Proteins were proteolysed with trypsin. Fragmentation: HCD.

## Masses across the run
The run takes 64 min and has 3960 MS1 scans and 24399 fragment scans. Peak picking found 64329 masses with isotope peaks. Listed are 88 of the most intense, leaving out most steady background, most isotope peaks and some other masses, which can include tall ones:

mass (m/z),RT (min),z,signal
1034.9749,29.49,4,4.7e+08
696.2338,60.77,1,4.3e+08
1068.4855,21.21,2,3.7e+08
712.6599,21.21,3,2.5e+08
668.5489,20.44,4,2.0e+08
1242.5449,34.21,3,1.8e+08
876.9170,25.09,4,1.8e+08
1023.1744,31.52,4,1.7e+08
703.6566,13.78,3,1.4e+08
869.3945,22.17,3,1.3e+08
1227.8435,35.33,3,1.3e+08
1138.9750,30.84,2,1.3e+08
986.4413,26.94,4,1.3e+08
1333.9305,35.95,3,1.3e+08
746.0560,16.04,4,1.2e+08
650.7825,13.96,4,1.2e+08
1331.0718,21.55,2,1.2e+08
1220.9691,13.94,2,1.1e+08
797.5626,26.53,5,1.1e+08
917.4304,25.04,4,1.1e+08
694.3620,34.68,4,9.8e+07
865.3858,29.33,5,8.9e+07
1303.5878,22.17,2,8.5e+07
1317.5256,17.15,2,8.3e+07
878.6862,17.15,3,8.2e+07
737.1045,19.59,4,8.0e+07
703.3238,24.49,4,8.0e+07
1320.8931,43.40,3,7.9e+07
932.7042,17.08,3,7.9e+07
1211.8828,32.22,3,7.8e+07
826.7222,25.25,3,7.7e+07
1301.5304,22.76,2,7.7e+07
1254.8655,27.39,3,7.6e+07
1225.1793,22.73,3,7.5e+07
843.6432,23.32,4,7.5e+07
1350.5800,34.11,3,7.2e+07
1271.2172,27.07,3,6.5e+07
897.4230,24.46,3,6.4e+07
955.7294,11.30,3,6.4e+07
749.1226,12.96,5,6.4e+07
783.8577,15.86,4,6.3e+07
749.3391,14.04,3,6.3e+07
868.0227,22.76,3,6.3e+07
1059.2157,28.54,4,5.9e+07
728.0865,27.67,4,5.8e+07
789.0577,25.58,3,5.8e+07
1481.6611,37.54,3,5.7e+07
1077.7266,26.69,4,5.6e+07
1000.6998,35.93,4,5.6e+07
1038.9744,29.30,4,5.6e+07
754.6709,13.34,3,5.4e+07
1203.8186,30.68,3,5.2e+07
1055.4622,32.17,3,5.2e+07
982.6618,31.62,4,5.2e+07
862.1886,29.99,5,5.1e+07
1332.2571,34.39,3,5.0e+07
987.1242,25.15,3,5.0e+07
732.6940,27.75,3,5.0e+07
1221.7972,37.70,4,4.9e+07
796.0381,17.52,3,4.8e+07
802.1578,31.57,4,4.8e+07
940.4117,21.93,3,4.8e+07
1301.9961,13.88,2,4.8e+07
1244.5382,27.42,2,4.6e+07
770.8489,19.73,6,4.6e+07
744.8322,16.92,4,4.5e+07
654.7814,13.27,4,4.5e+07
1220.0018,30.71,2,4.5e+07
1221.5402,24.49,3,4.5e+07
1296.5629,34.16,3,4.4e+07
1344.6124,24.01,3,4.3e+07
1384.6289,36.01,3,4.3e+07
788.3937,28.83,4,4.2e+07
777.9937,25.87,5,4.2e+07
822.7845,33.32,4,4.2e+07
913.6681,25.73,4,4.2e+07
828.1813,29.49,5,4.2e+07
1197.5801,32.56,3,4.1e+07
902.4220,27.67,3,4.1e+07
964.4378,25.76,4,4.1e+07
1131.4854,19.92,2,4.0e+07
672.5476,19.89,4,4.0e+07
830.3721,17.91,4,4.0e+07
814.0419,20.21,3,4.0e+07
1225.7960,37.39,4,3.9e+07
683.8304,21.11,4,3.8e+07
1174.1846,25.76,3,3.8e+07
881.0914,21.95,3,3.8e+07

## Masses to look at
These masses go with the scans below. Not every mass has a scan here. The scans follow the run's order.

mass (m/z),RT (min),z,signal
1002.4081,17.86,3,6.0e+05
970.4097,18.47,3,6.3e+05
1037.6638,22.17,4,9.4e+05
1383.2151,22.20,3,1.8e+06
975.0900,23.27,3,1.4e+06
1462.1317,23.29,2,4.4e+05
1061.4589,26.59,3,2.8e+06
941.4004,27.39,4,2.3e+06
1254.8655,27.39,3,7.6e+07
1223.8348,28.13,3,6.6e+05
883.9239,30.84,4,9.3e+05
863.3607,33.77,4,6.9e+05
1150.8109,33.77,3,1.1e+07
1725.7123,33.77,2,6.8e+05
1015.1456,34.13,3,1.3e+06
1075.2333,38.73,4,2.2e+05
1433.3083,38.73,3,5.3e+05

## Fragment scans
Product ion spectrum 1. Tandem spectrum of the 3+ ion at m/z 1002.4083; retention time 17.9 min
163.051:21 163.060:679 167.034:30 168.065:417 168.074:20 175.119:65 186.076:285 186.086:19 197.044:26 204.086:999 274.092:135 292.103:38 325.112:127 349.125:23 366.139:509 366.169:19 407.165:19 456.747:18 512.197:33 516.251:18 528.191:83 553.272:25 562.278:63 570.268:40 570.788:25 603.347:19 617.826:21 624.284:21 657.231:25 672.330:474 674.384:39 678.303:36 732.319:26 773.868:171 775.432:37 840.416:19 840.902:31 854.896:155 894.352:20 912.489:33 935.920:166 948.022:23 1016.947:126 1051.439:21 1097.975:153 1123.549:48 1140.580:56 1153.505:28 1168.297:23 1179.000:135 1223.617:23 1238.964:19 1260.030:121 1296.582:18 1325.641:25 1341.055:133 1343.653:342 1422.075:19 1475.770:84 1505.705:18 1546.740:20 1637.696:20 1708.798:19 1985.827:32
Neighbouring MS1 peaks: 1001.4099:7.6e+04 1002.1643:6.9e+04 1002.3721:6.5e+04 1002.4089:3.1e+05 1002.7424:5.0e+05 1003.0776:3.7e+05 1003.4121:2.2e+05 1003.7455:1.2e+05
Best hit: NNHTASILDR, glycosylated (about 1865 Da of glycan, composition uncertain) (prob. 90%)
Peak labels: {"HexNAc oxonium": 204.086, "HexHexNAc oxonium": 366.139, "Y1 2+": 672.330, "HexNAc-2H2O oxonium": 168.065, "Y1": 1343.653, "HexNAc-H2O oxonium": 186.076, "Y2 2+": 773.868, "Y4 2+": 935.920, "Y3 2+": 854.896, "Y5 2+": 1016.947, "Hex2HexNAc oxonium": 528.191, "y1": 175.119, "Y0": 1140.580, "Y3 3+": 570.268, "y6": 674.384, "y7": 775.432, "Y5 3+": 678.303, "y8": 912.489, "Y0 2+": 570.788, "b3-NH3": 349.125, "Y4 3+": 624.284, "Y2": 1546.740, "y5": 603.347, "Y3": 1708.798, "Y2 3+": 516.251, "y8 2+": 456.747}

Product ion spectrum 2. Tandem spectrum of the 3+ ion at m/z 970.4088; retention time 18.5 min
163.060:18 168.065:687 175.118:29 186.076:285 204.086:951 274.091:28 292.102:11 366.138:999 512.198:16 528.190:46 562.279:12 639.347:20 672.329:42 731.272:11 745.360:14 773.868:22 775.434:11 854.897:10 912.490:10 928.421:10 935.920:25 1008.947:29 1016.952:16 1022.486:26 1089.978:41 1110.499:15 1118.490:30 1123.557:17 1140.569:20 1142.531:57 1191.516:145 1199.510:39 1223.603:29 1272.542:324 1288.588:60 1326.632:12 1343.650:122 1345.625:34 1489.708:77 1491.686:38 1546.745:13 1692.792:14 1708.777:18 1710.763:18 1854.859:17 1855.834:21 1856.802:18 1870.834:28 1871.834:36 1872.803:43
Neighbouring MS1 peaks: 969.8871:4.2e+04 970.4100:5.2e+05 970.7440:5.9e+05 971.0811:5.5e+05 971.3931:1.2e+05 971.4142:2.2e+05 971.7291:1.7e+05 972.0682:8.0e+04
Best hit: NNHTASILDR with an N-glycan of about 1769 Da, composition not settled (prob. 90%)
Peak labels: {"HexHexNAc oxonium": 366.138, "HexNAc oxonium": 204.086, "HexNAc-2H2O oxonium": 168.065, "HexNAc-H2O oxonium": 186.076, "Y1": 1343.650, "Y1+Fuc": 1489.708, "Hex2HexNAc oxonium": 528.190, "Y1 2+": 672.329, "Y4 isotope": 1871.834, "y1": 175.118, "Y4": 1870.834, "Y4 2+": 935.920, "Y2 2+": 773.868, "Y0": 1140.569, "Y3": 1708.777, "Y5 2+": 1016.952, "HexHexNAcFuc oxonium": 512.198, "Y2+Fuc": 1692.792, "Y1+Fuc 2+": 745.360, "Y2": 1546.745, "y7": 775.434, "Y3 2+": 854.897, "y8": 912.490}

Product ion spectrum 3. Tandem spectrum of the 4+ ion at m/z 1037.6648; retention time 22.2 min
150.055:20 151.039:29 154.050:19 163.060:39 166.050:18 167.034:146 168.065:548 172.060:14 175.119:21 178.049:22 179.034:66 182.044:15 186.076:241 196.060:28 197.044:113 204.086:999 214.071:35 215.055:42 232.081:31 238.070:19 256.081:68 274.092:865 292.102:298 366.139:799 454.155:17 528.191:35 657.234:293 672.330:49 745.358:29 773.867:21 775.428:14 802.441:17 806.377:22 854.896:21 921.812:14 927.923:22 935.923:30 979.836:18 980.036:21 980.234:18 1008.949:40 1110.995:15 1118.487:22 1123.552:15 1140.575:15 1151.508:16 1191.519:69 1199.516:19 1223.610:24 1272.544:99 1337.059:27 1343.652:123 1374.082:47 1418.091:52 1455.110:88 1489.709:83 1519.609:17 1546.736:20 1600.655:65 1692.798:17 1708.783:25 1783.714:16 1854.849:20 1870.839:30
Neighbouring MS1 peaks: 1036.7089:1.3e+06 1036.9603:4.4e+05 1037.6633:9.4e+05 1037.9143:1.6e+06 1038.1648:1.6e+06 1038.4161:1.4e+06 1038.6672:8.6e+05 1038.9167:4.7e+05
Best hit: NN(HexNAc5Hex6Fuc1NeuAc3)HTASILDR (prob. 90%)
Peak labels: {"HexNAc oxonium": 204.086, "NeuAc-H2O oxonium": 274.092, "HexHexNAc oxonium": 366.139, "HexNAc-2H2O oxonium": 168.065, "NeuAc oxonium": 292.102, "HexHexNAcNeuAc oxonium": 657.234, "HexNAc-H2O oxonium": 186.076, "Y1": 1343.652, "Y1+Fuc": 1489.709, "Y1 2+": 672.330, "Hex2HexNAc oxonium": 528.191, "Y4 2+": 935.923, "Y4": 1870.839, "Y1+Fuc 2+": 745.358, "Y3": 1708.783, "Y2 2+": 773.867, "y1": 175.119, "Y3 2+": 854.896, "Y2": 1546.736, "Y2+Fuc": 1692.798, "Y0": 1140.575, "y7": 775.428}

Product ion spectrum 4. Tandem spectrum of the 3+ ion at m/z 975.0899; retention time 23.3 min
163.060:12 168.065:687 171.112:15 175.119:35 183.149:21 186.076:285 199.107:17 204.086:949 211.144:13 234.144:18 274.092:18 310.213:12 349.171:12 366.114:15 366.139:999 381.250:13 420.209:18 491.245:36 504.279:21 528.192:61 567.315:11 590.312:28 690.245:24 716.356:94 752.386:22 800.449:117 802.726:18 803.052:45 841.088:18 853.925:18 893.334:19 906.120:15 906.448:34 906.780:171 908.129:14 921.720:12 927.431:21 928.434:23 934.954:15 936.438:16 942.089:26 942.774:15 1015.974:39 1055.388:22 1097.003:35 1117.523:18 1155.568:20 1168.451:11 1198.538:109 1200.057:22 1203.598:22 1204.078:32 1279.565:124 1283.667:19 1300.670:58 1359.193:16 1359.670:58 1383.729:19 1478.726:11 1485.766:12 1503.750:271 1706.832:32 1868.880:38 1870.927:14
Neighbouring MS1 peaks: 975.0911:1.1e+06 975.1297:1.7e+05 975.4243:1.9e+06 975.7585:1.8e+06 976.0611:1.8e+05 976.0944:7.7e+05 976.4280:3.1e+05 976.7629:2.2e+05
Best hit: LN(HexNAc4Hex5)GTDPIVAADSK (prob. 90%)
Peak labels: {"HexHexNAc oxonium": 366.139, "HexNAc oxonium": 204.086, "HexNAc-2H2O oxonium": 168.065, "HexNAc-H2O oxonium": 186.076, "Y1": 1503.750, "y8": 800.449, "Hex2HexNAc oxonium": 528.192, "Y0": 1300.670, "Y4 2+": 1015.974, "Y3": 1868.880, "y5": 491.245, "Y5 2+": 1097.003, "Y2": 1706.832, "y6": 590.312, "Y1 2+": 752.386, "internal PI-CO": 183.149, "Y2 2+": 853.925, "y4": 420.209, "y2": 234.144, "internal VA": 171.112, "internal PI": 211.144, "internal PIVA": 381.250, "y3": 349.171, "internal PIV": 310.213, "internal PIVAAD": 567.315}

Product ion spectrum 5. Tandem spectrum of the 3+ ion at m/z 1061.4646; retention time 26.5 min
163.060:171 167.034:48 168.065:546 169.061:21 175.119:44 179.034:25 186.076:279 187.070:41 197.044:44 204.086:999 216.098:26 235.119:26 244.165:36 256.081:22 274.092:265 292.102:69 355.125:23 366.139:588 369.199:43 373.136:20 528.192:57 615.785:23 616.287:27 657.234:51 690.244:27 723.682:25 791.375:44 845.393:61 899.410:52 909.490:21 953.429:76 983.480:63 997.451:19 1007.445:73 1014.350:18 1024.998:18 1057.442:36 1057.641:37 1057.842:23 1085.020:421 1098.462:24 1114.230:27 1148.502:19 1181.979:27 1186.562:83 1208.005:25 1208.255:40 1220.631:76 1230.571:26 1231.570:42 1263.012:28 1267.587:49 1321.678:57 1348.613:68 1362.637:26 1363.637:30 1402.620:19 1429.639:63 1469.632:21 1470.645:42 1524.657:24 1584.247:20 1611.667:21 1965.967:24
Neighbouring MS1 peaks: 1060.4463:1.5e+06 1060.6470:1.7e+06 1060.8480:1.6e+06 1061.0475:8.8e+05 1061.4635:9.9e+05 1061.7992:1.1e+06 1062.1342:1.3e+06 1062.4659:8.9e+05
Best hit: SQNDTVTPDVWYTSKPK plus an N-glycan near 1216 Da; its composition is open (prob. 90%)
Peak labels: {"HexNAc oxonium": 204.086, "HexHexNAc oxonium": 366.139, "HexNAc-2H2O oxonium": 168.065, "Y1 2+": 1085.020, "HexNAc-H2O oxonium": 186.076, "Y2 2+": 1186.562, "Y5 3+": 953.429, "y10": 1220.631, "Y4 2+": 1348.613, "Y0 2+": 983.480, "Y5 2+": 1429.639, "Y3 3+": 845.393, "y11": 1321.678, "Hex2HexNAc oxonium": 528.192, "Y4 3+": 899.410, "Y3 2+": 1267.587, "Y2 3+": 791.375, "y2": 244.165, "b2": 216.098, "Y1 3+": 723.682, "Y0": 1965.967, "y7": 909.490}

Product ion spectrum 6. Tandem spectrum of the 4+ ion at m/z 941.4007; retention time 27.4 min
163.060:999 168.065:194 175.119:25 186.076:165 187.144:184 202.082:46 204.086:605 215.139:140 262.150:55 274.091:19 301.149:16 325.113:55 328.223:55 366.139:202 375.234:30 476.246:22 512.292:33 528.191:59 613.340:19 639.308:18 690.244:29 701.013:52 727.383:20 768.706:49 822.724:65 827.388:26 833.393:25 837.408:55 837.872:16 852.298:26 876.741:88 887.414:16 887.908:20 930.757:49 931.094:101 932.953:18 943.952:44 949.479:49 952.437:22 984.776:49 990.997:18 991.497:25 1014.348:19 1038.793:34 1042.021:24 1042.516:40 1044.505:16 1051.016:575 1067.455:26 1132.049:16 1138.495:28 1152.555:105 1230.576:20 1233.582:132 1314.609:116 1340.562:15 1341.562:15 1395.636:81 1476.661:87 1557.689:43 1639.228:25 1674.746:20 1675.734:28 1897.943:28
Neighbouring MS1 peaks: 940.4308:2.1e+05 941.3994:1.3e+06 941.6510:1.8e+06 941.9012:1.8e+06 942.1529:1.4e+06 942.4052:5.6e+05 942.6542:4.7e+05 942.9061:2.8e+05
Best hit: TILVDNNTWNNTHISR, carrying an N-glycan of composition HexNAc2Hex9 (+1864.634 Da) at an undetermined site (prob. 90%)
Peak labels: {"HexNAc oxonium": 204.086, "Y1 2+": 1051.016, "HexHexNAc oxonium": 366.139, "HexNAc-2H2O oxonium": 168.065, "a2": 187.144, "HexNAc-H2O oxonium": 186.076, "b2": 215.139, "Y3 2+": 1233.582, "Y4 2+": 1314.609, "Y2 2+": 1152.555, "Y5 3+ isotope": 931.094, "Y4 3+": 876.741, "Y5 2+": 1395.636, "Y3 3+": 822.724, "Hex2HexNAc oxonium": 528.191, "b3": 328.223, "y2": 262.150, "Y1 3+": 701.013, "Y0 2+": 949.479, "Y5 3+": 930.757, "Y2 3+": 768.706, "y4": 512.292, "y3": 375.234, "Y0": 1897.943, "y1": 175.119, "y6": 727.383, "y5": 613.340}

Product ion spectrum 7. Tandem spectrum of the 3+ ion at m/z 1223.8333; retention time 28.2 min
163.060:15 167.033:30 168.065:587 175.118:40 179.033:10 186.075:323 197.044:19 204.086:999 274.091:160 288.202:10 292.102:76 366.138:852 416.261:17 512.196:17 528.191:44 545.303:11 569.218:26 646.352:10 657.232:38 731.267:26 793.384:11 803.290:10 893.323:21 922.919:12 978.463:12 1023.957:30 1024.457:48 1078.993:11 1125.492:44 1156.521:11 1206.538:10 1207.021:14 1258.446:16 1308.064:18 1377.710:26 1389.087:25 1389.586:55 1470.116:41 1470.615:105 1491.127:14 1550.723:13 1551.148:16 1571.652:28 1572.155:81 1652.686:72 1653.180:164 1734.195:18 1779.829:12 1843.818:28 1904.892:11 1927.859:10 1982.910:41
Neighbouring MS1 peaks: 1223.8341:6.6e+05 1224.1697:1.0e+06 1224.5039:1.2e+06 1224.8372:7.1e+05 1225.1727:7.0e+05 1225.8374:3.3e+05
Best hit: GTFTDC(cam)ALANM(ox)TEQIR carrying about 1826 Da of N-glycan of unsettled composition (prob. 90%)
Peak labels: {"HexNAc oxonium": 204.086, "HexHexNAc oxonium": 366.138, "HexNAc-2H2O oxonium": 168.065, "HexNAc-H2O oxonium": 186.075, "b15-NH3": 1652.686, "Y1 2+ isotope": 1024.457, "Y2 2+": 1125.492, "Hex2HexNAc oxonium": 528.191, "y1": 175.118, "Y1 2+": 1023.957, "Y0": 1843.818, "y3": 416.261, "y8": 978.463, "y6": 793.384, "y4": 545.303, "y5": 646.352, "y2": 288.202}

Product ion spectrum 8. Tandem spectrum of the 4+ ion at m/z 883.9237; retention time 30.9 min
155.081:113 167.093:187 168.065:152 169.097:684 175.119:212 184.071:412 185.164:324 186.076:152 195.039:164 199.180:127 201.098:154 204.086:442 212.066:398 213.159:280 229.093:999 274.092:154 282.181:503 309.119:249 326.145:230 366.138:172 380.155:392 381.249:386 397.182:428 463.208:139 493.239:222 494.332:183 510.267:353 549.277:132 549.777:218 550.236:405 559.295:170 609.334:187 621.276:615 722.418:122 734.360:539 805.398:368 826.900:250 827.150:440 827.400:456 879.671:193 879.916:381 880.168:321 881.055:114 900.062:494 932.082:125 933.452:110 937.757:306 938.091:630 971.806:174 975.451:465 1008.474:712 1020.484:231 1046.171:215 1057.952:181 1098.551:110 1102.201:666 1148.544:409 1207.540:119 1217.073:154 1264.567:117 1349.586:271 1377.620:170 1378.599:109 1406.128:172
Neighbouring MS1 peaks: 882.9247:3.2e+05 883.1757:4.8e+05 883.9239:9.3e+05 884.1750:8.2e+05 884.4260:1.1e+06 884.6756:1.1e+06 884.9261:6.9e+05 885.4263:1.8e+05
Best hit: NNPAIVIIGNNGQIH(cam)YDHQNDGASQALASC(cam)QR (prob. 35%); NNPAIVIIGNNGQIHYDH(cam)QNDGASQALASC(cam)QR (prob. 35%)
Localization is not certain.
Peak labels (first sequence): {"b2": 229.093, "y27 3+": 1008.474, "internal PA": 169.097, "y30 3+": 1102.201, "y25 3+ isotope": 938.091, "y5": 621.276, "y6": 734.360, "internal PAI": 282.181, "y24 3+": 900.062, "y26 3+": 975.451, "y30 4+ 2nd isotope": 827.400, "y30 4+ isotope": 827.150, "b4": 397.182, "y11": 1148.544, "y4": 550.236, "b2-NH3": 212.066, "b4-NH3": 380.155, "internal PAIV": 381.249, "prec-NH3 4+ isotope": 879.916, "y7": 805.398, "b5": 510.267, "internal IV-CO": 185.164, "prec-NH3 4+ 2nd isotope": 880.168, "y25 3+": 937.757, "internal IV": 213.159, "y24 2+": 1349.586, "y30 4+": 826.900, "b3-NH3": 309.119, "y9": 1020.484, "b3": 326.145, "b5-NH3": 493.239, "y28 3+": 1046.171, "y1": 175.119, "prec-NH3 4+": 879.671, "b6": 609.334, "internal PAIVI": 494.332, "y18 2+": 1057.952, "y25 2+": 1406.128, "y13": 1377.620, "a2": 201.098, "y3": 463.208, "b7": 722.418, "y23 3+": 881.055, "y8": 933.452}

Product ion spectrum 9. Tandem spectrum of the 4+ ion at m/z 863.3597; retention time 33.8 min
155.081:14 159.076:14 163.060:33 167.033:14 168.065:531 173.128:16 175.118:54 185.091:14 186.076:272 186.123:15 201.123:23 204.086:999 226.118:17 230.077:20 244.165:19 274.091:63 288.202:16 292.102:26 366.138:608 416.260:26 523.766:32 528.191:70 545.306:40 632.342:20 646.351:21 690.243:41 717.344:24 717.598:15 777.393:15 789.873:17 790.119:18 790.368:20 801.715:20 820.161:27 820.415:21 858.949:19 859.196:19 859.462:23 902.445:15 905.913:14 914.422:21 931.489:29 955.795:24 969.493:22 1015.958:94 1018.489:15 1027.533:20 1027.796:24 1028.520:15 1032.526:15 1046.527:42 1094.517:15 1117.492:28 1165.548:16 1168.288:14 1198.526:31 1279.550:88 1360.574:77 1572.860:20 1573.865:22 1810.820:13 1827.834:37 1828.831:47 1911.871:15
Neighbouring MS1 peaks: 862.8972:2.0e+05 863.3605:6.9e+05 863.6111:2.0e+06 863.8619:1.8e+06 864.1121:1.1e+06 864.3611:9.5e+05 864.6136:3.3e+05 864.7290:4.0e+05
Best hit: GTFTDC(cam)ALANMTEQIR carrying about 1623 Da of N-glycan of unsettled composition (prob. 90%)
Peak labels: {"HexNAc oxonium": 204.086, "HexHexNAc oxonium": 366.138, "HexNAc-2H2O oxonium": 168.065, "HexNAc-H2O oxonium": 186.076, "Y1 2+": 1015.958, "Y4 2+": 1279.550, "Y5 2+": 1360.574, "Hex2HexNAc oxonium": 528.191, "y1": 175.118, "Y0 isotope": 1828.831, "y4": 545.306, "Y0": 1827.834, "Y3 2+": 1198.526, "Y2 2+": 1117.492, "y3": 416.260, "y5": 646.351, "Y0 2+": 914.422, "y2": 288.202, "y6": 777.393, "b2": 159.076}

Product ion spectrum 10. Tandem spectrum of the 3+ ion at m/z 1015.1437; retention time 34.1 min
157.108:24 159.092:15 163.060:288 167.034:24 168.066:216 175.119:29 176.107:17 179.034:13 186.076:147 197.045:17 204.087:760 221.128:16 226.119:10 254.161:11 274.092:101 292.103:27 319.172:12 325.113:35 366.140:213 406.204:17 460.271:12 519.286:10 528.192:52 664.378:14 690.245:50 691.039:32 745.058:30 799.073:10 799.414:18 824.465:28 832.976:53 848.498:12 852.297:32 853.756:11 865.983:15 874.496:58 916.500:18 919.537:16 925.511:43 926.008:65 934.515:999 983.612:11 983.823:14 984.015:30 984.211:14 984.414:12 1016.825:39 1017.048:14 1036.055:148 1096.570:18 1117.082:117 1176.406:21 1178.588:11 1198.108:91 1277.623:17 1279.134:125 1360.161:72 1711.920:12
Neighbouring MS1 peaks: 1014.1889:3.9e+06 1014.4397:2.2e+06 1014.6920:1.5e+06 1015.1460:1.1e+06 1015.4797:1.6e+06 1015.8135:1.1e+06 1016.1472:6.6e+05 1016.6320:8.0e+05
Best hit: RPPLAELAALNLSGSR plus an N-glycan near 1378 Da; its composition is open (prob. 90%)
Peak labels: {"Y1 2+": 934.515, "HexNAc oxonium": 204.087, "HexNAc-2H2O oxonium": 168.066, "HexHexNAc oxonium": 366.140, "Y2 2+": 1036.055, "HexNAc-H2O oxonium": 186.076, "Y5 2+": 1279.134, "Y3 2+": 1117.082, "Y4 2+": 1198.108, "Y0 2+": 832.976, "Hex2HexNAc oxonium": 528.192, "Y2 3+": 691.039, "Y3 3+": 745.058, "y1": 175.119, "y1-H2O": 157.108, "Y4 3+ isotope": 799.414, "y4": 406.204, "b9": 919.537, "b6": 664.378, "b9 2+": 460.271, "y3": 319.172, "b8": 848.498, "b2": 254.161, "y5": 519.286, "Y4 3+": 799.073}

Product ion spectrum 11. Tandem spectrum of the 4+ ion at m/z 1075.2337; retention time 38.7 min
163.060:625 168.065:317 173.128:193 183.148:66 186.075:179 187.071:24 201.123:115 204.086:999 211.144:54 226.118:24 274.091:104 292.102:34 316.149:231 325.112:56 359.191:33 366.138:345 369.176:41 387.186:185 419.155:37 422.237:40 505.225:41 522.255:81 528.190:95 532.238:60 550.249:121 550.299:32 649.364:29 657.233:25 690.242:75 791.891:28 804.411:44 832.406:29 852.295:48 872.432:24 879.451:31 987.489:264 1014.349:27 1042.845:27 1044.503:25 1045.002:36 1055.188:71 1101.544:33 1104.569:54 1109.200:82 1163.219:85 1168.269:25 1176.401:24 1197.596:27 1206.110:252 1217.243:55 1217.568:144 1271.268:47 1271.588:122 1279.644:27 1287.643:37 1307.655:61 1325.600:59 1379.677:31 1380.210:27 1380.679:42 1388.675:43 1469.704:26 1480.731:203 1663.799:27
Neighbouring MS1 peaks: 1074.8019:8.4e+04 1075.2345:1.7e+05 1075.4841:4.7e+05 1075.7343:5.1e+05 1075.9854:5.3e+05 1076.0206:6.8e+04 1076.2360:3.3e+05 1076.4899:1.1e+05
Best hit: SLDAYPILNQAQALENHTEVQFQK with an N-glycan of about 1541 Da, composition not settled (prob. 90%)
Peak labels: {"HexNAc oxonium": 204.086, "HexHexNAc oxonium": 366.138, "HexNAc-2H2O oxonium": 168.065, "Y1 3+": 987.489, "b3": 316.149, "Y1 2+": 1480.731, "a2": 173.128, "b4": 387.186, "HexNAc-H2O oxonium": 186.075, "Y5 3+ isotope": 1217.568, "b5": 550.249, "b2": 201.123, "Hex2HexNAc oxonium": 528.190, "Y4 3+": 1163.219, "Y3 3+": 1109.200, "a5": 522.255, "Y2 3+": 1055.188, "internal PI-CO": 183.148, "b5-H2O": 532.238, "Y5 3+": 1217.243, "internal PI": 211.144, "b4-H2O": 369.176, "y3": 422.237, "a4": 359.191, "y4": 550.299, "y7": 879.451, "y5": 649.364, "internal DA": 187.071}

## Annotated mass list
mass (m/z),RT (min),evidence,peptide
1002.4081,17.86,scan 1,"NNHTASILDR with an N-glycan of about 1865 Da, composition not settled"
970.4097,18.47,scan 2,NNHTASILDR plus an N-glycan near 1769 Da; its composition is open
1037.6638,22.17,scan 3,NN(HexNAc5Hex6Fuc1NeuAc3)HTASILDR
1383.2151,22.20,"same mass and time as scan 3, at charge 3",NN(HexNAc5Hex6Fuc1NeuAc3)HTASILDR
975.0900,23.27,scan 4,LN(HexNAc4Hex5)GTDPIVAADSK
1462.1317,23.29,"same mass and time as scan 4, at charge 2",LN(HexNAc4Hex5)GTDPIVAADSK
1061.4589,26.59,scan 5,"SQNDTVTPDVWYTSKPK with an N-glycan of about 1216 Da, composition not settled"
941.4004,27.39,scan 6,TILVDNNTWNNTHISR with an N-glycan of composition HexNAc2Hex9 (+1864.634 Da) (unlocalised)
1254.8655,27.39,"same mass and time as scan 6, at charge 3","TILVDNNTWNNTHISR plus an N-glycan of composition HexNAc2Hex9 (+1864.634 Da), site not determined"
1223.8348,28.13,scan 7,"GTFTDC(cam)ALANM(ox)TEQIR with an N-glycan of about 1826 Da, composition not settled"
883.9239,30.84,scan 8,NNPAIVIIGNNGQIH(cam)YDHQNDGASQALASC(cam)QR (only a guess)
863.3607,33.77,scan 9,"GTFTDC(cam)ALANMTEQIR with an N-glycan of about 1623 Da, composition not settled"
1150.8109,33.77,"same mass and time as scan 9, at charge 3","GTFTDC(cam)ALANMTEQIR, glycosylated (about 1623 Da of glycan, composition uncertain)"
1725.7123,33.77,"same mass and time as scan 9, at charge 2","GTFTDC(cam)ALANMTEQIR, glycosylated (about 1623 Da of glycan, composition uncertain)"
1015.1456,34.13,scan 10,RPPLAELAALNLSGSR carrying about 1378 Da of N-glycan of unsettled composition
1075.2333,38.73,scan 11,SLDAYPILNQAQALENHTEVQFQK plus an N-glycan near 1541 Da; its composition is open
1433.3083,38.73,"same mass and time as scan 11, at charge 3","SLDAYPILNQAQALENHTEVQFQK, glycosylated (about 1541 Da of glycan, composition uncertain)"